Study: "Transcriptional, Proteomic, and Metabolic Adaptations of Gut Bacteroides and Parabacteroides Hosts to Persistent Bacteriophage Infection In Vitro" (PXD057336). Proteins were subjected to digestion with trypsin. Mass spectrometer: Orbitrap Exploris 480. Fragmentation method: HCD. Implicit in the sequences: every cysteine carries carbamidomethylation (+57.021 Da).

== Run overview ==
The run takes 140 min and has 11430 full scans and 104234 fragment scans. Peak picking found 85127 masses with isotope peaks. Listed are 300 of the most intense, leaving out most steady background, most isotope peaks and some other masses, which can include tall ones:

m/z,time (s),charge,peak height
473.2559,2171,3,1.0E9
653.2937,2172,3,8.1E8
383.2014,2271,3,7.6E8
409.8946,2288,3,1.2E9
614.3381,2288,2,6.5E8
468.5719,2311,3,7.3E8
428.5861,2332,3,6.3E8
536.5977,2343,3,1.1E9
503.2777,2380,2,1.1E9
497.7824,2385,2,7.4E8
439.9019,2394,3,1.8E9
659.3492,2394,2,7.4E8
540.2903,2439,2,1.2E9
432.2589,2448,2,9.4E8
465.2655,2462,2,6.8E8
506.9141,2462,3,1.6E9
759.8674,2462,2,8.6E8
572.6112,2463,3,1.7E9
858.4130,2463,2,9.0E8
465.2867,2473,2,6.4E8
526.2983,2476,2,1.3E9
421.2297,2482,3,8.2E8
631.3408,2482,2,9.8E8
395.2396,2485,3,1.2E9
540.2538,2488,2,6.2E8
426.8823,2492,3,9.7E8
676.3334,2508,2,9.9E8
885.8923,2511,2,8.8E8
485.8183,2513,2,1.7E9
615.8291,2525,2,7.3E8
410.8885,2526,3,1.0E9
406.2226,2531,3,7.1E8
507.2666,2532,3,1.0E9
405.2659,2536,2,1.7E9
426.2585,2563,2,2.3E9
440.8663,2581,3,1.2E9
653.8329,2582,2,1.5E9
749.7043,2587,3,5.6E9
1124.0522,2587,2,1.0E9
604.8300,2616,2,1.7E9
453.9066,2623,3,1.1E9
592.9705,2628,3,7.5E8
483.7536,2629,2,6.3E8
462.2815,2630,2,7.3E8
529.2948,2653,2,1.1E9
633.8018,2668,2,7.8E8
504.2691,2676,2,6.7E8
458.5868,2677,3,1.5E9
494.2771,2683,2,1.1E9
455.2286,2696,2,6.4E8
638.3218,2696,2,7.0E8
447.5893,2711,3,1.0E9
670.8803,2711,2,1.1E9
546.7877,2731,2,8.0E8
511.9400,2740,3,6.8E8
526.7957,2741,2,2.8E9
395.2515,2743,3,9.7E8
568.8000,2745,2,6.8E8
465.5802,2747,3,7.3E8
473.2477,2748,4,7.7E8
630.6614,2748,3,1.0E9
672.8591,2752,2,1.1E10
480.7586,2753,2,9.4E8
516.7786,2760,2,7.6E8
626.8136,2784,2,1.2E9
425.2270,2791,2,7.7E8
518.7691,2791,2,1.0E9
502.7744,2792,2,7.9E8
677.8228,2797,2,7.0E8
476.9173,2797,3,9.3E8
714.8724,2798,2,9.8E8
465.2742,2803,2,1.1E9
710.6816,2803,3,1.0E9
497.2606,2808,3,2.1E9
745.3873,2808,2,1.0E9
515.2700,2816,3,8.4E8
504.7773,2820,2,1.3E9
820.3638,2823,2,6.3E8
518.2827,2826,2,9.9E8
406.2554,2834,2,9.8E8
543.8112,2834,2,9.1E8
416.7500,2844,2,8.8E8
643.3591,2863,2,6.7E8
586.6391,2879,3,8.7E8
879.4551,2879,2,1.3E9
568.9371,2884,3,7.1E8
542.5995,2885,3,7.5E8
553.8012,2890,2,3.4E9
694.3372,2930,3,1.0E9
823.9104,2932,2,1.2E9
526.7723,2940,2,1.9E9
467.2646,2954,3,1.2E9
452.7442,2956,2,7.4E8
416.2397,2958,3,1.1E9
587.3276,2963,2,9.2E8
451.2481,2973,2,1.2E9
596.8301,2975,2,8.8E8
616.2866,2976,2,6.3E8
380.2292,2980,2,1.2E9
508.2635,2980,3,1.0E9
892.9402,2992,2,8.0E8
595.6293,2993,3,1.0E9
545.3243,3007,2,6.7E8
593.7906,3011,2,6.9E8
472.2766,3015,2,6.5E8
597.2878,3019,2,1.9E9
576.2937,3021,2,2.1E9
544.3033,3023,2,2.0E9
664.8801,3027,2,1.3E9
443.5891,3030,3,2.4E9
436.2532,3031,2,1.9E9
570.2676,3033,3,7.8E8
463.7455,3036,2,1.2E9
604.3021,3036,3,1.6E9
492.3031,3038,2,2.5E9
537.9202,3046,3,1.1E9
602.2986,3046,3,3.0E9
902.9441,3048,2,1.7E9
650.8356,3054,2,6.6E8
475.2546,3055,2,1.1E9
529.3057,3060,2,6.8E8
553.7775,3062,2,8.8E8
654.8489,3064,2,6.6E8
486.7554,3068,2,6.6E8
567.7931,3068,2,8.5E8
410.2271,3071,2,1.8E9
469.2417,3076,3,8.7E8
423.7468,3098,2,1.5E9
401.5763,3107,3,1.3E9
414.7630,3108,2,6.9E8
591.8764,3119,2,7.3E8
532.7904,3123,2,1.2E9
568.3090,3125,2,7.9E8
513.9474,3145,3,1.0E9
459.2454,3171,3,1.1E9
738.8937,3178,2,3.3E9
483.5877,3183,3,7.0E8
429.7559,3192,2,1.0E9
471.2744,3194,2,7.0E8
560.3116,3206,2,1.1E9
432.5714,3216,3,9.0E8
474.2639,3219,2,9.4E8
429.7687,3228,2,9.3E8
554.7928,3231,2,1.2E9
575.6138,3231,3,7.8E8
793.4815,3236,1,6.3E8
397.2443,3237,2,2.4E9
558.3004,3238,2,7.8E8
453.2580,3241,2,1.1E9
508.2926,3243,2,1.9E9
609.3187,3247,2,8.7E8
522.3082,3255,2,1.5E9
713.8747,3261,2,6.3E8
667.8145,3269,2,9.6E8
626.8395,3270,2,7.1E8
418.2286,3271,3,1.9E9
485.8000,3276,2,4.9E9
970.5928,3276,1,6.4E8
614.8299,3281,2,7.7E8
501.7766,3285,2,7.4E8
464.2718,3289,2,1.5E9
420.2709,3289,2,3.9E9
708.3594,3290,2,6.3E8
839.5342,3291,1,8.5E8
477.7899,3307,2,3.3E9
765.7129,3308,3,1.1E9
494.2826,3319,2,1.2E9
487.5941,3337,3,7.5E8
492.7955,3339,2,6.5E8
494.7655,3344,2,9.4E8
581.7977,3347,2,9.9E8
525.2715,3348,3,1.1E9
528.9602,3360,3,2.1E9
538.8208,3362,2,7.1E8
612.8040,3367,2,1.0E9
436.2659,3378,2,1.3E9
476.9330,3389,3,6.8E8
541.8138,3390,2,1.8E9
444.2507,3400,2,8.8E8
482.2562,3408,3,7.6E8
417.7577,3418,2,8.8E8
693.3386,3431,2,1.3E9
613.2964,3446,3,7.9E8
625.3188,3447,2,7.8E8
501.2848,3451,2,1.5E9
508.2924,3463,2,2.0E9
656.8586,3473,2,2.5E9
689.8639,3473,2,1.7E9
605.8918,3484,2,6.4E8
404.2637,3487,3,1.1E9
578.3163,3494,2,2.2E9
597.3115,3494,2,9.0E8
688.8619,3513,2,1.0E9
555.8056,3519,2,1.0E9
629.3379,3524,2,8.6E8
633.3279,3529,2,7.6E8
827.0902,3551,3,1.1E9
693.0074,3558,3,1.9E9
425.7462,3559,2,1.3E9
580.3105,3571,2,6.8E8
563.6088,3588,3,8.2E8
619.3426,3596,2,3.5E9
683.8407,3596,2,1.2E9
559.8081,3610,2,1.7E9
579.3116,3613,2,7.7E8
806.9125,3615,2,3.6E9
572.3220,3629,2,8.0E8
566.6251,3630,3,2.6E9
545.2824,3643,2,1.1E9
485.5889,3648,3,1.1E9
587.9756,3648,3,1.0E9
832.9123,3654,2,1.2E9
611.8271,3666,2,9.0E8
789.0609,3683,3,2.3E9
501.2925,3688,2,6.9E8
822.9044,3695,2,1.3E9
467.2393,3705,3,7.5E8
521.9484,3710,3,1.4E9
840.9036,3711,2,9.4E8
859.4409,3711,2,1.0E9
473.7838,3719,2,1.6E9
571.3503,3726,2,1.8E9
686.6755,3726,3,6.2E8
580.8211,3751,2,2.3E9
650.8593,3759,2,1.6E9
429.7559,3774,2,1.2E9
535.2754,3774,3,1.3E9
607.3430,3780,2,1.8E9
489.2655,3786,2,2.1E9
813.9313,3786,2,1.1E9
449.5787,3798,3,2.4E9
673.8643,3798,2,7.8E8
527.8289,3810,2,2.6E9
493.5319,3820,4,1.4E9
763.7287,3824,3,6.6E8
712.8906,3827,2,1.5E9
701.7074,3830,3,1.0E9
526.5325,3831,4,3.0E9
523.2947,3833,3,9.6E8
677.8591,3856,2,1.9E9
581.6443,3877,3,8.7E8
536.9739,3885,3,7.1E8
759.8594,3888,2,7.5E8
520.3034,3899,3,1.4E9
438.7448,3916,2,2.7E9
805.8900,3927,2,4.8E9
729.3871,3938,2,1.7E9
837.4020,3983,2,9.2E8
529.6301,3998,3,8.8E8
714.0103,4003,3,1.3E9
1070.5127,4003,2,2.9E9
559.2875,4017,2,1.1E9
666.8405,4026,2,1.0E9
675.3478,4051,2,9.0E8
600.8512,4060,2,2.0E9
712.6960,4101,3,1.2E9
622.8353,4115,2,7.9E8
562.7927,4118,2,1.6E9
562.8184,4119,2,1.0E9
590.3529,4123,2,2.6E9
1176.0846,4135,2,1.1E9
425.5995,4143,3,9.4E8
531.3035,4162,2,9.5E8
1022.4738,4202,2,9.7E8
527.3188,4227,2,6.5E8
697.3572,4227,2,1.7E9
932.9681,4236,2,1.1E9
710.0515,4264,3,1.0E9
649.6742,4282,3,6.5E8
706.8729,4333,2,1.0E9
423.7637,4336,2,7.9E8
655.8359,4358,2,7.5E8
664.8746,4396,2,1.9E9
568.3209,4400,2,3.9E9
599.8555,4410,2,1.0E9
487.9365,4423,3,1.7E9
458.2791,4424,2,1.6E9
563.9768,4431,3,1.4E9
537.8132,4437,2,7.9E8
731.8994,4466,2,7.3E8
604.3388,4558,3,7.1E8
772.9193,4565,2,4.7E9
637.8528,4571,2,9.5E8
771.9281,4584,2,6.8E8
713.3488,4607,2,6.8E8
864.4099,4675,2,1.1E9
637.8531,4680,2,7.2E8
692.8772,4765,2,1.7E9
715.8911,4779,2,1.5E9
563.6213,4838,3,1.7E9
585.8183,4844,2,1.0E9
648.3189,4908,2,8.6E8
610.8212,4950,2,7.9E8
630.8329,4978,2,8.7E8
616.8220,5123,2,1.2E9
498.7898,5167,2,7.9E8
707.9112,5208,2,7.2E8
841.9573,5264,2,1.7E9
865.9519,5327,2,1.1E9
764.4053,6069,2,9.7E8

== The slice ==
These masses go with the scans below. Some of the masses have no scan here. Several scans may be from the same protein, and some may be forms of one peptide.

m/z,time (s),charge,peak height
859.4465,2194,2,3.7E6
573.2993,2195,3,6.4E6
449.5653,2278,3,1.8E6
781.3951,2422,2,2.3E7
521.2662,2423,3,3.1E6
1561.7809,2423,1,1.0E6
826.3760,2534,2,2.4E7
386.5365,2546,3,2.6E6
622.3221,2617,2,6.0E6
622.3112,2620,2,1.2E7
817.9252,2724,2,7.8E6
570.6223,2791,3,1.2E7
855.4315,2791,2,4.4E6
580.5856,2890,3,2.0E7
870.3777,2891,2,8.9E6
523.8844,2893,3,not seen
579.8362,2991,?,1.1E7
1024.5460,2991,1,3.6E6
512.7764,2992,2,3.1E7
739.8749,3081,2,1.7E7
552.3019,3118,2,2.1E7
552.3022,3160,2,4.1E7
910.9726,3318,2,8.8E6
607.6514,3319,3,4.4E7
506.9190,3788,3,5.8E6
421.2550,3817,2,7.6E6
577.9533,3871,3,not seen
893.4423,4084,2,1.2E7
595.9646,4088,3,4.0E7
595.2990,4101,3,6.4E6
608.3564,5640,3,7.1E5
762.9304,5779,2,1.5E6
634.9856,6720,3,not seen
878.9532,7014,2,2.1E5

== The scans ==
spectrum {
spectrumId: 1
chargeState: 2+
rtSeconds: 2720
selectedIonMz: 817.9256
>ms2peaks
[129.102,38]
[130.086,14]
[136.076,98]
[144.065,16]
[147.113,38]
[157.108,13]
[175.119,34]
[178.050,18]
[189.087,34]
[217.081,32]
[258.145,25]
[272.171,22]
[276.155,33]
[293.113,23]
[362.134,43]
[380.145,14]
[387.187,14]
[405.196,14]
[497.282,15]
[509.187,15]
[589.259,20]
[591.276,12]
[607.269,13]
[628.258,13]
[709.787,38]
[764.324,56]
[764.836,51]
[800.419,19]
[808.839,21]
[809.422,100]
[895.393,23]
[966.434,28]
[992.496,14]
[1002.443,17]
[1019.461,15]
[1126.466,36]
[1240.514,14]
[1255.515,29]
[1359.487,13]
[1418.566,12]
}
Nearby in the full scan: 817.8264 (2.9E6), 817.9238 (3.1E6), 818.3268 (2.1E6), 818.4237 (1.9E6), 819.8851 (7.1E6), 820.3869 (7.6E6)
Proposed sequence: RIVYVSCNPATQAR
Reliability: 60%
Competing matches: something else, probability 40%
Protein: 23S rRNA (Uracil(1939)-C(5))-methyltransferase RlmD (DWX27_00470, A0A3E4KTY0, Bacteroides intestinalis), if the peptide is right
Fragment ions: Imm-Y at 136.076, y_1-H2O at 157.108, y_1 at 175.119, p-NH3^2 at 809.422, b_8 at 992.496

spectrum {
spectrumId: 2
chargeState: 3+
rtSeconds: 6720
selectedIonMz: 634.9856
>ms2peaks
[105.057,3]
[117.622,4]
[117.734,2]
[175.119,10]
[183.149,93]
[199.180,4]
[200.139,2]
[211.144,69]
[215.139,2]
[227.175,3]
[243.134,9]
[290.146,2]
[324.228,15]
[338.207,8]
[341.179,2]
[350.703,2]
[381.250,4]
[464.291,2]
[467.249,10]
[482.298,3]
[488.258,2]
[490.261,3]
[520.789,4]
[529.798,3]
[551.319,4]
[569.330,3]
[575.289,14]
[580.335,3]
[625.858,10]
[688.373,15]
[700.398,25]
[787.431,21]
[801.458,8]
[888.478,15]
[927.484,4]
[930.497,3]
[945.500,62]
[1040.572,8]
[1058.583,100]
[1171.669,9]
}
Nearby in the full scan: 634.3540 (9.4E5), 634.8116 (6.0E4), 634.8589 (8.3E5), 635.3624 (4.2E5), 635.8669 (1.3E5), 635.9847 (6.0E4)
Proposed sequence: not identified

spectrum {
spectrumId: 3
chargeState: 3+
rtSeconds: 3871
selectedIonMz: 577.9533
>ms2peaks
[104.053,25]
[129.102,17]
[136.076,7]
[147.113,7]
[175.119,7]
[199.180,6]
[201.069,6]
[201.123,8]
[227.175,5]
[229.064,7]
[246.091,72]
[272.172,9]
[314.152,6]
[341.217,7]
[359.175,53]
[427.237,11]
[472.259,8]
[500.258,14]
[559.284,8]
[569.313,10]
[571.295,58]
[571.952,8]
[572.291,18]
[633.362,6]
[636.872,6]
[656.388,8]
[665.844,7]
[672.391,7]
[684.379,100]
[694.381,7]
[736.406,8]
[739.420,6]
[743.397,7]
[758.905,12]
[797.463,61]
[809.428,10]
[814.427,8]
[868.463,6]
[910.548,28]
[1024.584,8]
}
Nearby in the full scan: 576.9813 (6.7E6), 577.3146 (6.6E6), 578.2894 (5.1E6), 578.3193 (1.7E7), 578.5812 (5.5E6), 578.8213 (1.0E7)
Proposed sequence: QCIDYAIEHNITVR
Reliability: 35%
Competing matches: QCIDYAIEHNISIR, probability 25%; something else, probability 40%
Fragment ions, assuming the first: Imm-Y at 136.076, y_1 at 175.119, p-H2O^3 at 571.952, y_11^2 at 665.844, y_6 at 739.420, y_7 at 868.463

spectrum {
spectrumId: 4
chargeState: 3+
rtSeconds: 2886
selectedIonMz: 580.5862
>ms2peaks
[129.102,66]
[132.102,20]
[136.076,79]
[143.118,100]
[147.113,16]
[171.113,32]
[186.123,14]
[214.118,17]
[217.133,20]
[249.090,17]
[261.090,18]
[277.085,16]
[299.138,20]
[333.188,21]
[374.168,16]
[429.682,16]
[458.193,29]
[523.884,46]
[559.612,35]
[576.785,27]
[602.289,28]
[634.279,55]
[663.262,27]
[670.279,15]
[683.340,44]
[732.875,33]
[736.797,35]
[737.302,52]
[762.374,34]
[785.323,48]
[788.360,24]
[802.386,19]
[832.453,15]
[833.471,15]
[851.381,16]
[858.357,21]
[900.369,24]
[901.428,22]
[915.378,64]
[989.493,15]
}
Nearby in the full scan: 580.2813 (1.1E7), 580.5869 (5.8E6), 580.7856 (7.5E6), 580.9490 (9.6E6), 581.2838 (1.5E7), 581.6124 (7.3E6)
Proposed sequence: AVPFCQHYGVCGGCK
Reliability: 90%
Protein: 23S rRNA (Uracil(1939)-C(5))-methyltransferase RlmD (DWX27_00470, A0A3E4KTY0, Bacteroides intestinalis)
Fragment ions: y_1-H2O at 129.102, Imm-Y at 136.076, a_2 at 143.118, y_1 at 147.113, b_2 at 171.113, y_13^3 at 523.884, y_11^2 at 663.262, int. PFCQH at 670.279, y_12^2 at 736.797, y_7 at 737.302, y_13^2 at 785.323, y_8 at 900.369
Apparently also in the isolation window: M(+15.99)EVNVYNIKGEDTGR/3 at m/z 580.95, with b_2 at 277.085, y_3 at 333.188, y_6 at 634.279, y_7 at 762.374, y_9 at 989.493

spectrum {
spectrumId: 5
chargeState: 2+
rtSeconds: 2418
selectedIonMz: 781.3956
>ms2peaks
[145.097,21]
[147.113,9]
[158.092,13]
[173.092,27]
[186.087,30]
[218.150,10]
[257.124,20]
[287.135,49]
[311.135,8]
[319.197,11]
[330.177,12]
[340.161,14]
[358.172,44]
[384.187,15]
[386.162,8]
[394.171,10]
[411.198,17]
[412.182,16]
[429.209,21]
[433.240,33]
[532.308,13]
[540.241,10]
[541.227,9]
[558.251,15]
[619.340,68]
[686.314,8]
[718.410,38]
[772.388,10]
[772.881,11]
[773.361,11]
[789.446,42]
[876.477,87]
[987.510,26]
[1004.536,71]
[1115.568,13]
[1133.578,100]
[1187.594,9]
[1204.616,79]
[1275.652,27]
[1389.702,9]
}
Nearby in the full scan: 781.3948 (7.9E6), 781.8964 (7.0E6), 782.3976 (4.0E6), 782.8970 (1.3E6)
Proposed sequence: TANAAEQSAVSVNTAK
Reliability: 99%
Protein: Outer membrane efflux protein BepC (bepC, A0A6N2X8G1, Bacteroides intestinalis)
Fragment ions: a_2 at 145.097, y_1 at 147.113, int. AN-CO at 158.092, b_2 at 173.092, int. AN at 186.087, y_2 at 218.150, int. ANA at 257.124, b_3 at 287.135, y_3 at 319.197, a_4 at 330.177, b_4-H2O at 340.161, b_4 at 358.172, b_5-H2O at 411.198, b_5-NH3 at 412.182, b_5 at 429.209, y_4 at 433.240, y_5 at 532.308, b_6-H2O at 540.241, b_6-NH3 at 541.227, b_6 at 558.251, y_6 at 619.340, b_7 at 686.314, y_7 at 718.410, p-H2O^2 at 772.388, p-NH3^2 at 772.881, y_8 at 789.446, y_9 at 876.477, y_10-NH3 at 987.510, y_10 at 1004.536, y_11-H2O at 1115.568, y_11 at 1133.578, y_12-NH3 at 1187.594, y_12 at 1204.616, y_13 at 1275.652, y_14 at 1389.702

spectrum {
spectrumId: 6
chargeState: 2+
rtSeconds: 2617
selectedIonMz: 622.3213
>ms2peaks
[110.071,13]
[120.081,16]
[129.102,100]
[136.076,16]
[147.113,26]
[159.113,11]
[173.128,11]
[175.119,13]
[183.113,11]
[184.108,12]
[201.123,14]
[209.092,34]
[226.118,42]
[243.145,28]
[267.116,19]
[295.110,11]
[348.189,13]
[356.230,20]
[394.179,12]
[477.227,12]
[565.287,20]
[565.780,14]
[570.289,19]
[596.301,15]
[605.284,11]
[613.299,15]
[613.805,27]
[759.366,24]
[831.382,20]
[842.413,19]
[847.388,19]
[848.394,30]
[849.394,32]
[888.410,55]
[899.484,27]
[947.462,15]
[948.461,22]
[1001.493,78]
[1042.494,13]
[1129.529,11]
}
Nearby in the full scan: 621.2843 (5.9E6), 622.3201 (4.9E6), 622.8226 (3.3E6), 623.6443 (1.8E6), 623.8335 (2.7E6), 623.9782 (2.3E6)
Proposed sequence: NKLEYTFSNK
Reliability: 99%
Protein: 23S rRNA (Uracil(1939)-C(5))-methyltransferase RlmD (DWX27_00470, A0A3E4KTY0, Bacteroides intestinalis)
Fragment ions: Imm-F at 120.081, y_1-H2O at 129.102, Imm-Y at 136.076, y_1 at 147.113, b_2-NH3 at 226.118, b_2 at 243.145, y_3 at 348.189, b_3 at 356.230, y_5 at 596.301, p-NH3^2 at 613.805, y_6 at 759.366, y_7 at 888.410, y_8 at 1001.493

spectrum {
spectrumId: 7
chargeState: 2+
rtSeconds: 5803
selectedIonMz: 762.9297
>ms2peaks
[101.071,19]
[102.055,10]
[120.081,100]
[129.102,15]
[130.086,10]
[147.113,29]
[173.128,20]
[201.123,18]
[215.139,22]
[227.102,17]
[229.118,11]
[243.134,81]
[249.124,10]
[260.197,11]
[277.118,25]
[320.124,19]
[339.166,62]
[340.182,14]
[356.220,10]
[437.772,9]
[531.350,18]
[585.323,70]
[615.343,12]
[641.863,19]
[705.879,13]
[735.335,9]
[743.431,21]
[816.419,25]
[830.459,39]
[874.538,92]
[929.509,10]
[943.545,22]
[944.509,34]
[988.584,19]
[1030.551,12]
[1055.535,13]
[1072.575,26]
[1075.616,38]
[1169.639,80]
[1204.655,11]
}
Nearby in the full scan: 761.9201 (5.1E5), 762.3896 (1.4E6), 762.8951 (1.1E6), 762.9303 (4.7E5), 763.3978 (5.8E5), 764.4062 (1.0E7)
Proposed sequence: IELPEISPILGSEK
Reliability: 99%
Protein: 23S rRNA (Uracil(1939)-C(5))-methyltransferase RlmD (DWX27_00470, A0A3E4KTY0, Bacteroides intestinalis)
Fragment ions: Imm-E at 102.055, y_1-H2O at 129.102, y_1-NH3 at 130.086, y_1 at 147.113, a_2 at 215.139, b_2 at 243.134, b_3 at 356.220, y_11^2 at 585.323, y_12^2 at 641.863, y_7 at 743.431, y_8 at 830.459, y_9 at 943.545, y_11 at 1169.639
Apparently also in the isolation window: GDFESNPFVTAVLK/2 at m/z 762.39, with y_2 at 260.197, b_3 at 320.124, y_5 at 531.350, y_8 at 874.538, y_9 at 988.584, y_10 at 1075.616, y_11 at 1204.655

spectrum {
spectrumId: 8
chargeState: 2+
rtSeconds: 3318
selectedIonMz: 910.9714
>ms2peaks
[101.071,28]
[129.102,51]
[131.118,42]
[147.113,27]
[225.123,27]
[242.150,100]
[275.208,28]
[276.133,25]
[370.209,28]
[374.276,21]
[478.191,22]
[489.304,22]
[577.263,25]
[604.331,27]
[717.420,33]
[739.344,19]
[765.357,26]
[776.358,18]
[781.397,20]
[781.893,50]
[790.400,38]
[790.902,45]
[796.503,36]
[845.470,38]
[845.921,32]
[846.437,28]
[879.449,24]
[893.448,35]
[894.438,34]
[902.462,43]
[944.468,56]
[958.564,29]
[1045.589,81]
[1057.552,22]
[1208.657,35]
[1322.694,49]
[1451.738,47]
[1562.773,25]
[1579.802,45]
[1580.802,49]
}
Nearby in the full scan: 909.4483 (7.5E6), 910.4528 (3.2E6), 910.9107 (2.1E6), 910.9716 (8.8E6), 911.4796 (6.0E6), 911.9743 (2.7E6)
Proposed sequence: LQQENYSLQLDDVKK
Reliability: 99%
Protein: Outer membrane efflux protein BepC (bepC, A0A6N2X8G1, Bacteroides intestinalis)
Fragment ions: Imm-Q at 101.071, y_1-H2O at 129.102, y_1 at 147.113, b_2-NH3 at 225.123, b_2 at 242.150, y_2 at 275.208, b_3 at 370.209, y_3 at 374.276, y_4 at 489.304, y_5 at 604.331, y_6 at 717.420, b_6 at 776.358, y_13-H2O^2 at 781.397, y_13-NH3^2 at 781.893, y_13^2 at 790.400, y_13^2 13C at 790.902, y_7 at 845.470, y_14-NH3^2 at 845.921, p-NH3^2 at 902.462, y_8 at 958.564, y_9 at 1045.589, y_10 at 1208.657, y_11 at 1322.694, y_12 at 1451.738, y_13-NH3 at 1562.773, y_13 at 1579.802, y_13 13C at 1580.802

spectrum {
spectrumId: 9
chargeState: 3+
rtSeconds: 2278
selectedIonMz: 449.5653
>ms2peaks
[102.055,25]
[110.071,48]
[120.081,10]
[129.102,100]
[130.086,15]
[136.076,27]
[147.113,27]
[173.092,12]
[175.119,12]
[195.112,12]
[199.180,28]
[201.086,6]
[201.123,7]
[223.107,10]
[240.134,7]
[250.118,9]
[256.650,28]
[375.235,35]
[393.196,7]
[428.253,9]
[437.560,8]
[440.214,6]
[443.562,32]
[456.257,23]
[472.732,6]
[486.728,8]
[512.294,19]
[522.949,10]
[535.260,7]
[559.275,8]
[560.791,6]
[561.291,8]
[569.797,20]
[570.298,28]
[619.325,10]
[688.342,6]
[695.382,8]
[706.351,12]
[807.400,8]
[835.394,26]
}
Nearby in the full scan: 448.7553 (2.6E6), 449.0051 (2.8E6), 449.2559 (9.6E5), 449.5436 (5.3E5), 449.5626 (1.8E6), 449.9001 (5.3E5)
Proposed sequence: YRLEGSEHSIR
Reliability: 99%
Protein: Outer membrane efflux protein BepC (bepC, A0A6N2X8G1, Bacteroides intestinalis)
Fragment ions: Imm-E at 102.055, Imm-H at 110.071, Imm-Y at 136.076, y_1 at 175.119, y_4^2 at 256.650, y_3 at 375.235, y_7^2 at 393.196, p-H2O^3 at 443.562, int. RLEG at 456.257, b_8^2 at 486.728, y_4 at 512.294, b_5 at 619.325, b_6-H2O at 688.342, b_6 at 706.351, a_7 at 807.400, b_7 at 835.394

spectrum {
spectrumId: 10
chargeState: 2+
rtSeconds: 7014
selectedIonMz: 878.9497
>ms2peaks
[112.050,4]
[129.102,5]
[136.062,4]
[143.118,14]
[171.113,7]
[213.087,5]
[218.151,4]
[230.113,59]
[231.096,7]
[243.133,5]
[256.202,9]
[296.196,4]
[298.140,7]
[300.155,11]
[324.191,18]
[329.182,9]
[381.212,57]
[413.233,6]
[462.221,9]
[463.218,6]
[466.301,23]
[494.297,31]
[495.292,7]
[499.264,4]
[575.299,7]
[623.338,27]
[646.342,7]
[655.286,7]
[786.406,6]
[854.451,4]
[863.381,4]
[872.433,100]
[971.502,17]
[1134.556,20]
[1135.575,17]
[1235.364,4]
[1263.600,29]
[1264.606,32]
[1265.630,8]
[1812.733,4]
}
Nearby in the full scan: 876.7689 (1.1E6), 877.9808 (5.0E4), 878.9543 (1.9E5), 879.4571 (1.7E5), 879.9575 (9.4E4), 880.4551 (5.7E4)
Proposed sequence: (-17.03)-QVIGIEYVPEAIEDAK
Reliability: 99%
Protein: 23S rRNA (Uracil(1939)-C(5))-methyltransferase RlmD (DWX27_00470, A0A3E4KTY0, Bacteroides intestinalis)
Fragment ions: y_1-H2O at 129.102, int. IG-CO at 143.118, int. IG at 171.113, y_2 at 218.151, int. IE at 243.133, a_3 at 296.196, int. PEA at 298.140, int. GIE at 300.155, b_3 at 324.191, b_4 at 381.212, y_4 at 462.221, int. GIEY at 463.218, a_5 at 466.301, b_5 at 494.297, y_5 at 575.299, b_6 at 623.338, y_6 at 646.342, b_7 at 786.406, y_8 at 872.433, y_9 at 971.502, y_10 at 1134.556, y_11 at 1263.600, y_11 13C at 1264.606

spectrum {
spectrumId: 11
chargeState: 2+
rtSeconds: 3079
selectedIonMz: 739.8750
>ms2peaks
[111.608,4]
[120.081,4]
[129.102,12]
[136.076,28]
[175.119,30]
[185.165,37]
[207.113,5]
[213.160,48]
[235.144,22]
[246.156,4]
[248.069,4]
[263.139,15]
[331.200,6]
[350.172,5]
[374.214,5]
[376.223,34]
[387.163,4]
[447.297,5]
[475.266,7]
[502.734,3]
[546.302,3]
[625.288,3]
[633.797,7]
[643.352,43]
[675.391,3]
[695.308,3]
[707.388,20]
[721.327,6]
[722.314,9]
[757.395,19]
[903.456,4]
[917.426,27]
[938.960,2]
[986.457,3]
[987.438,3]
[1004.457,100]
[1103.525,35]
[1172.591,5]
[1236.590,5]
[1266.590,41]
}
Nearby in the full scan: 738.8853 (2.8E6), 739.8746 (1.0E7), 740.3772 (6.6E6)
Proposed sequence: IVYVSCNPATQAR
Reliability: 99%
Protein: 23S rRNA (Uracil(1939)-C(5))-methyltransferase RlmD (DWX27_00470, A0A3E4KTY0, Bacteroides intestinalis)
Fragment ions: Imm-Y at 136.076, y_1 at 175.119, a_2 at 185.165, b_2 at 213.160, int. VY-CO at 235.144, y_2 at 246.156, int. SC at 248.069, int. VY at 263.139, int. YVS at 350.172, y_3 at 374.214, b_3 at 376.223, y_4 at 475.266, y_9^2 at 502.734, y_5 at 546.302, y_11-NH3^2 at 625.288, y_11^2 at 633.797, y_6 at 643.352, y_7 at 757.395, y_8 at 917.426, y_9-NH3 at 987.438, y_9 at 1004.457, y_10 at 1103.525, y_11 at 1266.590

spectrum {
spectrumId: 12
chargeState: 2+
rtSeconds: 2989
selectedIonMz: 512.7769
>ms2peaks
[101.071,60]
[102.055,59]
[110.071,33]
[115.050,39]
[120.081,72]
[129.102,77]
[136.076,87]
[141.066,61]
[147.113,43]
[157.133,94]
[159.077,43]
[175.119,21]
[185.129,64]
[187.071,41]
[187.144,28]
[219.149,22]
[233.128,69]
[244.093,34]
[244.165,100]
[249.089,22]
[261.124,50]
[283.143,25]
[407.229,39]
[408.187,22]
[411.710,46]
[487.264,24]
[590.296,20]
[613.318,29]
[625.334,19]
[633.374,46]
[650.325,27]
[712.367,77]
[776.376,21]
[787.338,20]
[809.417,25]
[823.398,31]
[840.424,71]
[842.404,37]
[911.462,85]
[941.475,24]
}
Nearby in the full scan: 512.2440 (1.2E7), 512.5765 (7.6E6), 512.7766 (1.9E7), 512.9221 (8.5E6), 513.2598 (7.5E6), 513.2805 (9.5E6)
Proposed sequence: IAQSAFYPK
Reliability: 99%
Protein: Outer membrane efflux protein BepC (bepC, A0A6N2X8G1, Bacteroides intestinalis)
Fragment ions: Imm-Q at 101.071, Imm-F at 120.081, y_1-H2O at 129.102, Imm-Y at 136.076, int. SA-H2O at 141.066, y_1 at 147.113, a_2 at 157.133, int. SA at 159.077, b_2 at 185.129, int. YP-CO at 233.128, y_2 at 244.165, int. YP at 261.124, y_3 at 407.229, y_7-H2O^2 at 411.710, y_5 at 625.334, y_6 at 712.367, y_7-NH3 at 823.398, y_7 at 840.424, y_8 at 911.462

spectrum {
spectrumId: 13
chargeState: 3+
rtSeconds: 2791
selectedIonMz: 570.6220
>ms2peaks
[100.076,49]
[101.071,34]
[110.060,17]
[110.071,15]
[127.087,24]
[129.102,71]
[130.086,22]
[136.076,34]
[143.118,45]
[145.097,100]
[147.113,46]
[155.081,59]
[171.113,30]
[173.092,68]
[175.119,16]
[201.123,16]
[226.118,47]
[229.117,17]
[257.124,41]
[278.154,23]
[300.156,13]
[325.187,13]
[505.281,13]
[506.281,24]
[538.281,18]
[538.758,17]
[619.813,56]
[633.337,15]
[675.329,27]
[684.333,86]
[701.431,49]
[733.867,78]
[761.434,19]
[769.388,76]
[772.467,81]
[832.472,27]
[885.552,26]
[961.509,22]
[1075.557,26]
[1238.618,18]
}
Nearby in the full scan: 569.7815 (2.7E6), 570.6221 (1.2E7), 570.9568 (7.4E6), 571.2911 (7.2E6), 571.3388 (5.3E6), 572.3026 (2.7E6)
Proposed sequence: ATAVEYNEAKQNLMK
Reliability: 99%
Protein: Outer membrane efflux protein BepC (bepC, A0A6N2X8G1, Bacteroides intestinalis)
Fragment ions: Imm-Q at 101.071, y_1-H2O at 129.102, y_1-NH3 at 130.086, Imm-Y at 136.076, int. AV-CO at 143.118, a_2 at 145.097, y_1 at 147.113, b_2-H2O at 155.081, int. AV at 171.113, b_2 at 173.092, int. VE-CO at 201.123, b_3-H2O at 226.118, int. VE at 229.117, y_2 at 278.154, int. AVE at 300.156, b_4-H2O at 325.187, y_4 at 505.281, y_9^2 at 538.281, y_10^2 at 619.813, y_5 at 633.337, y_11-H2O^2 at 675.329, y_11^2 at 684.333, y_12^2 at 733.867, y_6 at 761.434, y_13^2 at 769.388, y_7 at 832.472, y_8 at 961.509, y_9 at 1075.557, y_10 at 1238.618

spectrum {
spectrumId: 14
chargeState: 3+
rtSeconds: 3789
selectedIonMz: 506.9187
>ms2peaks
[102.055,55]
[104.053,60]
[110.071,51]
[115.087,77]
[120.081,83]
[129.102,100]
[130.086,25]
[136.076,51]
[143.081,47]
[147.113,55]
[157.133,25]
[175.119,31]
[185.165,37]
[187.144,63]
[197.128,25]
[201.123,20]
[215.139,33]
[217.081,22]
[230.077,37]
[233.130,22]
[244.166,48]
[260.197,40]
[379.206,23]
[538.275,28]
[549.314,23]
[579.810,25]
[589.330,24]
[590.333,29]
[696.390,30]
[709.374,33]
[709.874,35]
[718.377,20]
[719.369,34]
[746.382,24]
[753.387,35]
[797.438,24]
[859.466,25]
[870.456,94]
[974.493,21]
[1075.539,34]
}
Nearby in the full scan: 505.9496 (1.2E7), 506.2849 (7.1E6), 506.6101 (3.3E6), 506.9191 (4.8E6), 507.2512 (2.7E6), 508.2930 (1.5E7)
Proposed sequence: NDTITDLDVHTFK
Reliability: 99%
Protein: 23S rRNA (Uracil(1939)-C(5))-methyltransferase RlmD (DWX27_00470, A0A3E4KTY0, Bacteroides intestinalis)
Fragment ions: Imm-H at 110.071, Imm-F at 120.081, y_1-H2O at 129.102, y_1-NH3 at 130.086, y_1 at 147.113, b_2 at 230.077, y_9^2 at 538.275, y_6 at 746.382, y_7 at 859.466, y_8 at 974.493, y_9 at 1075.539

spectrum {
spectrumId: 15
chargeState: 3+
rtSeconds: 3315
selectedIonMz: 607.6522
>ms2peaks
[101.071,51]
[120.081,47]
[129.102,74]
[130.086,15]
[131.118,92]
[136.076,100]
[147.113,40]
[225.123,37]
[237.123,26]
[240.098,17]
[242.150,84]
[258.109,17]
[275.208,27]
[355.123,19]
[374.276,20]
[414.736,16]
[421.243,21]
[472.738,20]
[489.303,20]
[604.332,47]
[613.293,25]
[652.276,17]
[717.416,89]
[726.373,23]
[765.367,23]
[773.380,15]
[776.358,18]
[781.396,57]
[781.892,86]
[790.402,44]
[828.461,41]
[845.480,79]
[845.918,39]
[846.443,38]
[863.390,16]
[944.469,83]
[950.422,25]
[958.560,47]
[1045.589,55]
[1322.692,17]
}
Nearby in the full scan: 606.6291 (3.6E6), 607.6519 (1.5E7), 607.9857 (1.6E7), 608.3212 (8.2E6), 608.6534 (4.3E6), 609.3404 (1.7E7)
Same neutral mass as scan 8, at another charge and at about the same time. Recurring here: that scan's y_4, y_5, y_6, y_7, y_8, y_9, y_11 and y_13^2.
Proposed sequence: LQQENYSLQLDDVKK
Reliability: 99%
Protein: Outer membrane efflux protein BepC (bepC, A0A6N2X8G1, Bacteroides intestinalis)
Fragment ions: Imm-Q at 101.071, y_1-H2O at 129.102, y_1-NH3 at 130.086, Imm-Y at 136.076, y_1 at 147.113, b_2-NH3 at 225.123, int. QE-H2O at 240.098, b_2 at 242.150, int. QE at 258.109, y_2 at 275.208, y_3 at 374.276, y_4 at 489.303, y_5 at 604.332, b_5 at 613.293, y_6 at 717.416, y_12^2 at 726.373, b_6 at 776.358, y_13-H2O^2 at 781.396, y_13-NH3^2 at 781.892, y_13^2 at 790.402, y_7 at 845.480, y_14-NH3^2 at 845.918, b_7 at 863.390, y_8 at 958.560, y_9 at 1045.589, y_11 at 1322.692

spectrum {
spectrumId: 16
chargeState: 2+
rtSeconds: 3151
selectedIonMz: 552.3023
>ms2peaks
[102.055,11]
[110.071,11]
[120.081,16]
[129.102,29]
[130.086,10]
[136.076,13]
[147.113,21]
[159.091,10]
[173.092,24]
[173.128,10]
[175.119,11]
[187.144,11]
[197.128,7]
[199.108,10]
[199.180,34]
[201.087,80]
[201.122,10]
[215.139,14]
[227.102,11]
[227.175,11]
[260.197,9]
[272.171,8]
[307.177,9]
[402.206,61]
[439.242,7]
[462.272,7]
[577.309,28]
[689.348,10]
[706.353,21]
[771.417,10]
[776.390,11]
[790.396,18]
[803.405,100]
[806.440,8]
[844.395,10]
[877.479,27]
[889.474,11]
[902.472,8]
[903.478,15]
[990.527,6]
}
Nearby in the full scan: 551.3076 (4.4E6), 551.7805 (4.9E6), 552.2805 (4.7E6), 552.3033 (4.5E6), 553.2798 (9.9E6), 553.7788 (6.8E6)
Proposed sequence: VTITDVAAEGK
Reliability: 90%
Protein: 23S rRNA (Uracil(1939)-C(5))-methyltransferase RlmD (DWX27_00470, A0A3E4KTY0, Bacteroides intestinalis)
Fragment ions: Imm-E at 102.055, y_1-H2O at 129.102, y_1-NH3 at 130.086, y_1 at 147.113, a_2 at 173.128, b_2 at 201.122, y_7 at 689.348, b_8 at 771.417, y_8 at 790.396, y_9 at 903.478
Apparently also in the isolation window: AEVPEGTFPR/2 at m/z 551.78, with y_1 at 175.119, b_2 at 201.087, y_2 at 272.171, y_5 at 577.309, y_6 at 706.353, y_7 at 803.405, y_8 at 902.472

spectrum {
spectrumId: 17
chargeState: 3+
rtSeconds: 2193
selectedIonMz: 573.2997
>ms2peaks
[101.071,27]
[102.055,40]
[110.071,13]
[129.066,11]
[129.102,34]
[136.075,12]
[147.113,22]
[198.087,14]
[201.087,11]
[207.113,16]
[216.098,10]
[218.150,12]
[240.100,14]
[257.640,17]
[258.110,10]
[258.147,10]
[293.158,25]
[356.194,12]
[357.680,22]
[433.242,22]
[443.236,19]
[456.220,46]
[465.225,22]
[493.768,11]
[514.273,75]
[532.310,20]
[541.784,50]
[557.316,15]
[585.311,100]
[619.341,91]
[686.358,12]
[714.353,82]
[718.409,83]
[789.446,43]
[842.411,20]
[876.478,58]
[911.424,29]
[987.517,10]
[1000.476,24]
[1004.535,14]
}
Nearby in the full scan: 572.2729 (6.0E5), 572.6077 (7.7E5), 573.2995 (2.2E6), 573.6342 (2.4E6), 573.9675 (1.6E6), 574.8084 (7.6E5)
Compared with scan 5, this peptide measures about 156.10 Da heavier. Shared peaks include scan 5's y_2, y_4, y_5, y_6, y_7, y_8, y_9 and y_10. Moved by the same mass: that scan's b_3 to 443.236 (b_4 here), b_4 to 514.273 (b_5 here), b_5 to 585.311 (b_6 here), b_6 to 714.353 (b_7 here), b_7 to 842.411 (b_8 here).
Proposed sequence: RTANAAEQSAVSVNTAK
Reliability: 99%
Protein: Outer membrane efflux protein BepC (bepC, A0A6N2X8G1, Bacteroides intestinalis)
Fragment ions: Imm-Q at 101.071, Imm-E at 102.055, y_1-H2O at 129.102, y_1 at 147.113, int. QS-H2O at 198.087, int. AE at 201.087, int. QS at 216.098, y_2 at 218.150, int. EQ-H2O at 240.100, b_5^2 at 257.640, int. EQ at 258.110, y_5-NH3^2 at 258.147, b_6^2 at 293.158, b_7^2 at 357.680, y_4 at 433.242, b_4 at 443.236, b_9-H2O^2 at 456.220, b_9^2 at 465.225, y_10-H2O^2 at 493.768, b_5 at 514.273, y_5 at 532.310, a_6 at 557.316, b_6 at 585.311, y_6 at 619.341, a_7 at 686.358, b_7 at 714.353, y_7 at 718.409, y_8 at 789.446, b_8 at 842.411, y_9 at 876.478, b_9-H2O at 911.424, y_10-NH3 at 987.517, b_10 at 1000.476, y_10 at 1004.535

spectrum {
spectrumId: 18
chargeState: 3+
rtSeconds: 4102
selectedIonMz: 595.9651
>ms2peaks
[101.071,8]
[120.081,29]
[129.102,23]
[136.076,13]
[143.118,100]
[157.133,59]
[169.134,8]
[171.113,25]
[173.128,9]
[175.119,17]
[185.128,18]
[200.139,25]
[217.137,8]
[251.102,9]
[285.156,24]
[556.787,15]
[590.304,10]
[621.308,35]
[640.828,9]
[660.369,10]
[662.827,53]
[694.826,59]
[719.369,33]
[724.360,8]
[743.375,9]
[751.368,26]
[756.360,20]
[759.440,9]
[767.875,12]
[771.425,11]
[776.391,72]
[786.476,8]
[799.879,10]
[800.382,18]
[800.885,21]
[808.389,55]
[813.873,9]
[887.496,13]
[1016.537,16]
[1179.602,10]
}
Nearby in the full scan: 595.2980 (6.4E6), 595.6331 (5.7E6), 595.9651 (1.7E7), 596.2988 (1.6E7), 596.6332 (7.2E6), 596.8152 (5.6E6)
Proposed sequence: ALDGFTYEQVDELKR isolated at M+2
Reliability: 99%
Protein: MerR family transcriptional regulator (DWX27_11715, A0AAQ0LME4, Bacteroides intestinalis)
Fragment ions: Imm-Q at 101.071, Imm-F at 120.081, Imm-Y at 136.076, a_2 at 157.133, y_1 at 175.119, b_2 at 185.128, y_3-NH3^2 at 200.139, y_9^2 at 590.304, y_10^2 at 640.828, y_5 at 660.369, y_6 at 759.440, y_13^2 at 800.382, y_13^2 13C at 800.885, y_7 at 887.496, y_8 at 1016.537, y_9 at 1179.602

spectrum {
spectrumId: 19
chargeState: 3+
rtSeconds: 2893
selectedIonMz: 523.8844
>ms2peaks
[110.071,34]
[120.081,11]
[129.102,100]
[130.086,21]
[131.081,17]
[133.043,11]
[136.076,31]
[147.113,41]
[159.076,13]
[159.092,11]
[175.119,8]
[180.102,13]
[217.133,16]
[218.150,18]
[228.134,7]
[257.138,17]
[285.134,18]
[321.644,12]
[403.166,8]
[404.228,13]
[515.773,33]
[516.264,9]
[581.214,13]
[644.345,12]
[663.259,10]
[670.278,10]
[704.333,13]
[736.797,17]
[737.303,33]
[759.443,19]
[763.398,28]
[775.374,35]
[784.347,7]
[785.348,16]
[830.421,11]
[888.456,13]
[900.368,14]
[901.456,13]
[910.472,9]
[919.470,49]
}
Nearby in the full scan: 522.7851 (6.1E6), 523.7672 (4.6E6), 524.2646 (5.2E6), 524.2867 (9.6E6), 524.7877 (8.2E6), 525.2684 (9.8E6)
Against scan 4, the neutral mass is about 170.11 Da lighter. Shared peaks include scan 4's y_1, y_7, y_8, y_11^2 and y_12^2.
Proposed sequence: PFCQHYGVCGGCK
Reliability: 99%
Protein: 23S rRNA (Uracil(1939)-C(5))-methyltransferase RlmD (DWX27_00470, A0A3E4KTY0, Bacteroides intestinalis)
Fragment ions: Imm-H at 110.071, Imm-F at 120.081, y_1-H2O at 129.102, y_1-NH3 at 130.086, Imm-C(cam) at 133.043, Imm-Y at 136.076, y_1 at 147.113, a_2 at 217.133, y_5 at 581.214, y_11^2 at 663.259, b_5 at 670.278, y_12^2 at 736.797, y_7 at 737.303, y_8 at 900.368

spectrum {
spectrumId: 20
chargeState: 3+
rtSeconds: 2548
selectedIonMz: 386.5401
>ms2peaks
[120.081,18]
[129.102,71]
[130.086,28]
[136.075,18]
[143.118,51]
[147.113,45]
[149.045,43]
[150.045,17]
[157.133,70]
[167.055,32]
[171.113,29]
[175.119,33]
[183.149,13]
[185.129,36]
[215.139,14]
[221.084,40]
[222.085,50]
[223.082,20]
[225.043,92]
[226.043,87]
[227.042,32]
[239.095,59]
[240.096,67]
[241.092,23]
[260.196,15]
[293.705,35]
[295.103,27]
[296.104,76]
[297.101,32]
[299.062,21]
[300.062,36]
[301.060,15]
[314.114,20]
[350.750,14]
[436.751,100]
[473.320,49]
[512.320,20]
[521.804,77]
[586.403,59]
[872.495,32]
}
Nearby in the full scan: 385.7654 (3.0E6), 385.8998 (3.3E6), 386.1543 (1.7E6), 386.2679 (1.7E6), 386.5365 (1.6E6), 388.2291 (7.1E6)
Proposed sequence: LEYTFSNKR
Reliability: 45%
Competing matches: something else, probability 55%
Protein: 23S rRNA (Uracil(1939)-C(5))-methyltransferase RlmD (DWX27_00470, A0A3E4KTY0, Bacteroides intestinalis), if the peptide is right
Fragment ions: Imm-F at 120.081, Imm-Y at 136.075, y_1 at 175.119, a_2 at 215.139

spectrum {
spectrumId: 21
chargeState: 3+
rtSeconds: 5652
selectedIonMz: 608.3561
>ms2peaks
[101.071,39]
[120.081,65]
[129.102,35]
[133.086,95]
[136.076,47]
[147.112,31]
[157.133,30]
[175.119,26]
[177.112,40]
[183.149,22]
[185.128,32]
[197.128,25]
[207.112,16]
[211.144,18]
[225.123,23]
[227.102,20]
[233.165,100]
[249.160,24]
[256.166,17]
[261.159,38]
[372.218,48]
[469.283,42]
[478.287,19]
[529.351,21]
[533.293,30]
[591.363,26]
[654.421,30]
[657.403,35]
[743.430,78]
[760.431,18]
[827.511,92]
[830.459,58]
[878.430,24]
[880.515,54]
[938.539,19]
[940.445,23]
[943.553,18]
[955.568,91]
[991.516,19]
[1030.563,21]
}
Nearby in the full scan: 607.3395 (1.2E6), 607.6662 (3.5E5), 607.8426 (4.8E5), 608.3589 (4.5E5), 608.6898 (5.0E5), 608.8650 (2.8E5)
Against scan 7, the neutral mass is about 298.20 Da heavier. Shared peaks include that scan's y_1, y_7, y_8 and y_9. Shifted by that mass: scan 7's b_3 to 654.421 (b_6 here).
Proposed sequence: IGKIELPEISPILGSEK
Reliability: 90%
Protein: 23S rRNA (Uracil(1939)-C(5))-methyltransferase RlmD (DWX27_00470, A0A3E4KTY0, Bacteroides intestinalis)
Fragment ions: y_1-H2O at 129.102, y_1 at 147.112, y_7^2 at 372.218, y_5 at 533.293, b_6 at 654.421, y_7 at 743.430, y_8 at 830.459, b_8 at 880.515, y_9 at 943.553

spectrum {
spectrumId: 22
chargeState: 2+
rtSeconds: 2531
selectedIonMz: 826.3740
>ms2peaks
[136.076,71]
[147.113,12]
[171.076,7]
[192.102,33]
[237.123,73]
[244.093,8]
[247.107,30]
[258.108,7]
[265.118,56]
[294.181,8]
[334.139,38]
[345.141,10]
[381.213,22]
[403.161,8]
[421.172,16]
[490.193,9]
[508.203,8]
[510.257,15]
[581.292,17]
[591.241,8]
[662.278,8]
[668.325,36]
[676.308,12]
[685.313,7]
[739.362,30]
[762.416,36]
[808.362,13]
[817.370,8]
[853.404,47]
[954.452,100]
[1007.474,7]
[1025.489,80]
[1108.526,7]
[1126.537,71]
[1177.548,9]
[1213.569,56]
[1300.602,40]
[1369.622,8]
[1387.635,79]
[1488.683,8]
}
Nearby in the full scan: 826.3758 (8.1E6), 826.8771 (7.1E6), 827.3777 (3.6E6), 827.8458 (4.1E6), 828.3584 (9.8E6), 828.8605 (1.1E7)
Proposed sequence: YTSSSTATNASAESFK
Reliability: 99%
Protein: Outer membrane efflux protein BepC (bepC, A0A6N2X8G1, Bacteroides intestinalis)
Fragment ions: Imm-Y at 136.076, y_1 at 147.113, a_2 at 237.123, b_2-H2O at 247.107, b_2 at 265.118, y_2 at 294.181, b_3-H2O at 334.139, y_3 at 381.213, b_4-H2O at 421.172, b_5-H2O at 508.203, y_4 at 510.257, y_5 at 581.292, y_6 at 668.325, y_14-H2O^2 at 685.313, y_7 at 739.362, p-H2O^2 at 817.370, y_8 at 853.404, y_9 at 954.452, y_10-H2O at 1007.474, y_10 at 1025.489, y_11-H2O at 1108.526, y_11 at 1126.537, y_12 at 1213.569, y_13 at 1300.602, y_14-H2O at 1369.622, y_14 at 1387.635, y_15 at 1488.683

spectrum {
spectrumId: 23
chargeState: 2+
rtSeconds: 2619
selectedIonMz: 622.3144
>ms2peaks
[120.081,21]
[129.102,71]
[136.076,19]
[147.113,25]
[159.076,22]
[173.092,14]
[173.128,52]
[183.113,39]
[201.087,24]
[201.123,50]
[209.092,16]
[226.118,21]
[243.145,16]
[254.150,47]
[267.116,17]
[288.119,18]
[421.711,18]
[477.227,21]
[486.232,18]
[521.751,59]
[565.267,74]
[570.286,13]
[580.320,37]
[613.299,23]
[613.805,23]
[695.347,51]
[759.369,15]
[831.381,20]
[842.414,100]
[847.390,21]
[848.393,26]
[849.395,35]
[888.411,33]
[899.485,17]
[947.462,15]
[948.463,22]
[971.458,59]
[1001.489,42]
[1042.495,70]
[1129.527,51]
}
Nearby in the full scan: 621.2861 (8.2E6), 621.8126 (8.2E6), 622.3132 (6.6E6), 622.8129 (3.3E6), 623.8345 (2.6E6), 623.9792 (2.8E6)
Proposed sequence: LSAEFDNYRK isolated at M+1
Reliability: 90%
Protein: Protein GrpE (grpE, A0A415ANI8, Bacteroides intestinalis)
Fragment ions: Imm-F at 120.081, y_1-H2O at 129.102, Imm-Y at 136.076, y_1 at 147.113, int. SA at 159.076, int. AE-CO at 173.092, a_2 at 173.128, b_2-H2O at 183.113, int. AE at 201.087, b_2 at 201.123, b_3-H2O at 254.150, int. SAE at 288.119, y_6^2 at 421.711, y_7-H2O^2 at 477.227, y_7^2 at 486.232, y_8^2 at 521.751, y_9^2 at 565.267, y_4 at 580.320, p-NH3^2 at 613.299, p-NH3^2 13C at 613.805, y_5 at 695.347, y_6 at 842.414, y_7 at 971.458, y_8 at 1042.495, y_9 at 1129.527

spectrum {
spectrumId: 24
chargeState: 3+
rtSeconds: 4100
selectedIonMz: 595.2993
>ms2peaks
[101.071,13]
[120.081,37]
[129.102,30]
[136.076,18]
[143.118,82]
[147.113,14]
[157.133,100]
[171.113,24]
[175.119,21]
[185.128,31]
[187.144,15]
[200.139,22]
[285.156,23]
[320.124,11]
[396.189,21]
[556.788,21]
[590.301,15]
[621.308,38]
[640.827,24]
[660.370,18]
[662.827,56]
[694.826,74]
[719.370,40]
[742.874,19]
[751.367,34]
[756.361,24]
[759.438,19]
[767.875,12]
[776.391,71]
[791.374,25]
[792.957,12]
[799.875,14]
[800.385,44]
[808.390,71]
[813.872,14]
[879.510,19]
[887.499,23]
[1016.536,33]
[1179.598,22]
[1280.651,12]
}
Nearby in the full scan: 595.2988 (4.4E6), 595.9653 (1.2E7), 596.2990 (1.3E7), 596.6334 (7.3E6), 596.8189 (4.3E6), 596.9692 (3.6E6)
Proposed sequence: ALDGFTYEQVDELKR
Reliability: 99%
Protein: MerR family transcriptional regulator (DWX27_11715, A0AAQ0LME4, Bacteroides intestinalis)
Fragment ions: Imm-Q at 101.071, Imm-F at 120.081, Imm-Y at 136.076, a_2 at 157.133, y_1 at 175.119, b_2 at 185.128, y_3-NH3^2 at 200.139, int. DGF at 320.124, y_9^2 at 590.301, y_10^2 at 640.827, y_5 at 660.370, y_12^2 at 742.874, y_6 at 759.438, y_13-H2O^2 at 791.374, y_13^2 at 800.385, y_7 at 887.499, y_8 at 1016.536, y_9 at 1179.598, y_10 at 1280.651

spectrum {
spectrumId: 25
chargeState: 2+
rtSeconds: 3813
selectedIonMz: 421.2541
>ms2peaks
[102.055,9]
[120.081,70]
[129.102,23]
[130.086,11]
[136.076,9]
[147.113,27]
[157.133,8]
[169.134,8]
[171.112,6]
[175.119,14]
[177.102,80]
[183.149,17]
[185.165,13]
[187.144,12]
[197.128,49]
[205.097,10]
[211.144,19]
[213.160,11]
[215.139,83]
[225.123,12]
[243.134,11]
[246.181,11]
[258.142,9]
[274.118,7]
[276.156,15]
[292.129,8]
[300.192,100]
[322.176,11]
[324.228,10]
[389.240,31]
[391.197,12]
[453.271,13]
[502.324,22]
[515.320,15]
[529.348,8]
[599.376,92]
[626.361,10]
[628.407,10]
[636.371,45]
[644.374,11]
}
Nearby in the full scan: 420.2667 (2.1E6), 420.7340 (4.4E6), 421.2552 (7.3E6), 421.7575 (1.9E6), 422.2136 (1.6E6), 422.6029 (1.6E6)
Proposed sequence: ELPLLEK
Reliability: 90%
Protein: 23S rRNA (Uracil(1939)-C(5))-methyltransferase RlmD (DWX27_00470, A0A3E4KTY0, Bacteroides intestinalis)
Fragment ions: a_1 at 102.055, y_1-H2O at 129.102, y_1-NH3 at 130.086, y_1 at 147.113, int. LP-CO at 183.149, int. LP at 211.144, a_2 at 215.139, b_2-H2O at 225.123, b_2 at 243.134, y_2-H2O at 258.142, y_2 at 276.156, y_5^2 at 300.192, b_3-H2O at 322.176, int. LPL at 324.228, y_3 at 389.240, b_4 at 453.271, y_4 at 502.324, y_5 at 599.376

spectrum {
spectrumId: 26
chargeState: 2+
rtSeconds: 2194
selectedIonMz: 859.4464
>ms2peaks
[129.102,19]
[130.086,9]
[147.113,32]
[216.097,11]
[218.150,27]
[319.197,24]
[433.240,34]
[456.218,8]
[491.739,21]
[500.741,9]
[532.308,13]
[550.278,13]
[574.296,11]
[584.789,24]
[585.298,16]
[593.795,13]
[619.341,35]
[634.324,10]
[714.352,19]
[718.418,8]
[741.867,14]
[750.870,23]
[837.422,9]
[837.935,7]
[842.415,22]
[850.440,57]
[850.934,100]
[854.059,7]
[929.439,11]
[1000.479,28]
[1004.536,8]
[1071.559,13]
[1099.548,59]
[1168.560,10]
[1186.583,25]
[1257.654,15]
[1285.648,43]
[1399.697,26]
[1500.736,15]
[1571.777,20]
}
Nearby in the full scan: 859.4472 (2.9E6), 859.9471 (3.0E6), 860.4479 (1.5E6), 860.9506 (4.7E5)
The same neutral mass as scan 17, at another charge and at about the same time. Shared peaks include that scan's b_8, b_10, y_1, y_2, y_4, y_5, y_6 and y_10.
Proposed sequence: RTANAAEQSAVSVNTAK
Reliability: 99%
Protein: Outer membrane efflux protein BepC (bepC, A0A6N2X8G1, Bacteroides intestinalis)
Fragment ions: y_1-H2O at 129.102, y_1-NH3 at 130.086, y_1 at 147.113, int. QS at 216.097, y_2 at 218.150, y_3 at 319.197, y_4 at 433.240, b_9-H2O^2 at 456.218, b_10-H2O^2 at 491.739, b_10^2 at 500.741, y_5 at 532.308, b_11^2 at 550.278, b_12-H2O^2 at 584.789, b_12^2 at 593.795, y_6 at 619.341, b_13-H2O^2 at 634.324, b_7 at 714.352, b_15-H2O^2 at 741.867, b_15^2 at 750.870, b_8 at 842.415, p-H2O^2 at 850.440, p-NH3^2 at 850.934, b_9 at 929.439, b_10 at 1000.479, y_10 at 1004.536, a_11 at 1071.559, b_11 at 1099.548, b_12-H2O at 1168.560, b_12 at 1186.583, a_13 at 1257.654, b_13 at 1285.648, b_14 at 1399.697, b_15 at 1500.736, b_16 at 1571.777

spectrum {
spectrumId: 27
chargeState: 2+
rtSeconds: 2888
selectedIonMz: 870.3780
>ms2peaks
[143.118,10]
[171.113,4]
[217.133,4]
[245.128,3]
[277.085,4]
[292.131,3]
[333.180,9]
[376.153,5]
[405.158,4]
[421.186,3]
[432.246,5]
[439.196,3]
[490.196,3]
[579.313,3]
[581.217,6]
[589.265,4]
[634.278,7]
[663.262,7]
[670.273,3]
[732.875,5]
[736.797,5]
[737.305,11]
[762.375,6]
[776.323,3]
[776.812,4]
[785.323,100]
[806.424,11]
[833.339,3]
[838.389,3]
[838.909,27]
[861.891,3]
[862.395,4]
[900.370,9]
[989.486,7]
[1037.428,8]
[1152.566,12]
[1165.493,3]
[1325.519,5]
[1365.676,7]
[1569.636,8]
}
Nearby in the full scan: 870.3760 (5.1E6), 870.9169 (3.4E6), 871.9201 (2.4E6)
Same neutral mass as scan 4, in a different charge state and at about the same time. Recurring here: that scan's b_2, y_7, y_8, y_11^2, y_12^2 and y_13^2.
Proposed sequence: AVPFCQHYGVCGGCK
Reliability: 99%
Protein: 23S rRNA (Uracil(1939)-C(5))-methyltransferase RlmD (DWX27_00470, A0A3E4KTY0, Bacteroides intestinalis)
Fragment ions: a_2 at 143.118, b_2 at 171.113, int. PF-CO at 217.133, int. PF at 245.128, int. PFC at 405.158, y_4 at 421.186, y_5 at 581.217, y_11^2 at 663.262, int. PFCQH at 670.273, y_12^2 at 736.797, y_7 at 737.305, y_13-NH3^2 at 776.812, y_13^2 at 785.323, int. PFCQHY at 833.339, y_8 at 900.370, y_9 at 1037.428, y_10 at 1165.493, y_11 at 1325.519, y_13 at 1569.636
Apparently also in the isolation window: M(+15.99)EVNVYNIKGEDTGR/2 at m/z 870.91, with b_2 at 277.085, b_3 at 376.153, b_4 at 490.196, b_5 at 589.265, y_6 at 634.278, y_7 at 762.375, y_10 at 1152.566, y_12 at 1365.676

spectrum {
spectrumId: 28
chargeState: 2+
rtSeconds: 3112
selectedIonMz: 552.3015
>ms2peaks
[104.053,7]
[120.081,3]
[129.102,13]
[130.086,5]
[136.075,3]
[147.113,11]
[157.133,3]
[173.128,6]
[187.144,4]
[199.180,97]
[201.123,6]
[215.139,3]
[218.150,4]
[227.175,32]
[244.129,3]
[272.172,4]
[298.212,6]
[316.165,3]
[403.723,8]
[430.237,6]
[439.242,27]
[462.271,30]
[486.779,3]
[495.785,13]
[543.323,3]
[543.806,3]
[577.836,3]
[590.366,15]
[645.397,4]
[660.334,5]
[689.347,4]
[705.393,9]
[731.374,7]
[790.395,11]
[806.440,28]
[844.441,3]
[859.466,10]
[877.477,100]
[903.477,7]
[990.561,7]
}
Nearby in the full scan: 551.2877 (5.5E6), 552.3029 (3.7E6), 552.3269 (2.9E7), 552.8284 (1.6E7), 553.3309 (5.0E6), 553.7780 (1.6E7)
The same precursor as scan 16. Shared peaks include that scan's b_2, y_1, y_7, y_8 and y_9.
Proposed sequence: VTITDVAAEGK
Reliability: 90%
Protein: 23S rRNA (Uracil(1939)-C(5))-methyltransferase RlmD (DWX27_00470, A0A3E4KTY0, Bacteroides intestinalis)
Fragment ions: y_1-H2O at 129.102, y_1-NH3 at 130.086, y_1 at 147.113, a_2 at 173.128, b_2 at 201.123, y_7 at 689.347, y_8 at 790.395, y_9 at 903.477

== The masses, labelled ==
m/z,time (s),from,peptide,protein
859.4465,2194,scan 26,RTANAAEQSAVSVNTAK,bepC
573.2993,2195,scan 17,RTANAAEQSAVSVNTAK,bepC
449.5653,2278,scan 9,YRLEGSEHSIR,bepC
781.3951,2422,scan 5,TANAAEQSAVSVNTAK,bepC
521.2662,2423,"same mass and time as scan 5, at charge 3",TANAAEQSAVSVNTAK,bepC
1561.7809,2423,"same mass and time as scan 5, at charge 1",TANAAEQSAVSVNTAK,bepC
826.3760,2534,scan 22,YTSSSTATNASAESFK,bepC
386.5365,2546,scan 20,LEYTFSNKR (only a guess),"23S rRNA (Uracil(1939)-C(5))-methyltransferase RlmD (A0A3E4KTY0), if the peptide is right"
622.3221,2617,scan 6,NKLEYTFSNK,23S rRNA (Uracil(1939)-C(5))-methyltransferase RlmD (A0A3E4KTY0)
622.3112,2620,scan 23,LSAEFDNYRK isolated at M+1,grpE
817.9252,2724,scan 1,RIVYVSCNPATQAR (uncertain),"23S rRNA (Uracil(1939)-C(5))-methyltransferase RlmD (A0A3E4KTY0), if the peptide is right"
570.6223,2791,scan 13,ATAVEYNEAKQNLMK,bepC
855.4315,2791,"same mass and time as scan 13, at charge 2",ATAVEYNEAKQNLMK,bepC
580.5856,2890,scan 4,AVPFCQHYGVCGGCK,23S rRNA (Uracil(1939)-C(5))-methyltransferase RlmD (A0A3E4KTY0)
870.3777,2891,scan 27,AVPFCQHYGVCGGCK,23S rRNA (Uracil(1939)-C(5))-methyltransferase RlmD (A0A3E4KTY0)
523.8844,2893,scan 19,PFCQHYGVCGGCK,23S rRNA (Uracil(1939)-C(5))-methyltransferase RlmD (A0A3E4KTY0)
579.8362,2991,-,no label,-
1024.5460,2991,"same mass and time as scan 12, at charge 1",IAQSAFYPK,bepC
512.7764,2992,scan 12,IAQSAFYPK,bepC
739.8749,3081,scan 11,IVYVSCNPATQAR,23S rRNA (Uracil(1939)-C(5))-methyltransferase RlmD (A0A3E4KTY0)
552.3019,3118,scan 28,VTITDVAAEGK,23S rRNA (Uracil(1939)-C(5))-methyltransferase RlmD (A0A3E4KTY0)
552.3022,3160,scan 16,VTITDVAAEGK,23S rRNA (Uracil(1939)-C(5))-methyltransferase RlmD (A0A3E4KTY0)
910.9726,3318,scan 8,LQQENYSLQLDDVKK,bepC
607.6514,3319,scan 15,LQQENYSLQLDDVKK,bepC
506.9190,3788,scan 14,NDTITDLDVHTFK,23S rRNA (Uracil(1939)-C(5))-methyltransferase RlmD (A0A3E4KTY0)
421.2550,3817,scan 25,ELPLLEK,23S rRNA (Uracil(1939)-C(5))-methyltransferase RlmD (A0A3E4KTY0)
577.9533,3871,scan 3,QCIDYAIEHNITVR (only a guess),-
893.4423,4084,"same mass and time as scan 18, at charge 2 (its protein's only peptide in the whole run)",ALDGFTYEQVDELKR isolated at M+2,MerR family transcriptional regulator (A0AAQ0LME4) (rests on one peptide)
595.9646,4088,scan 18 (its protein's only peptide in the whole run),ALDGFTYEQVDELKR isolated at M+2,MerR family transcriptional regulator (A0AAQ0LME4) (rests on one peptide)
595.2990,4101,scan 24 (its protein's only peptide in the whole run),ALDGFTYEQVDELKR,MerR family transcriptional regulator (A0AAQ0LME4) (rests on one peptide)
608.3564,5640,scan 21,IGKIELPEISPILGSEK,23S rRNA (Uracil(1939)-C(5))-methyltransferase RlmD (A0A3E4KTY0)
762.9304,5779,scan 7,IELPEISPILGSEK,23S rRNA (Uracil(1939)-C(5))-methyltransferase RlmD (A0A3E4KTY0)
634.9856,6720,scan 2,no label,-
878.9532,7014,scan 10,(-17.03)-QVIGIEYVPEAIEDAK,23S rRNA (Uracil(1939)-C(5))-methyltransferase RlmD (A0A3E4KTY0)

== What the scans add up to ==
- Scans 4, 6, 7, 10, 11, 14, 16, 19, 21, 25, 27 and 28: 10 peptides of 23S rRNA (Uracil(1939)-C(5))-methyltransferase RlmD (DWX27_00470, A0A3E4KTY0, Bacteroides intestinalis). These scans cover residues 7-24, 72-86, 110-126, 132-141, 270-282, 350-365 and 426-438 of its 476 residues. Scans 1 and 20 may belong here too.
- Scans 5, 8, 9, 12, 13, 15, 17, 22 and 26: 7 peptides of Outer membrane efflux protein BepC (bepC, A0A6N2X8G1, Bacteroides intestinalis). These scans cover residues 41-57, 267-286, 340-354, 374-389 and 400-414 of its 442 residues.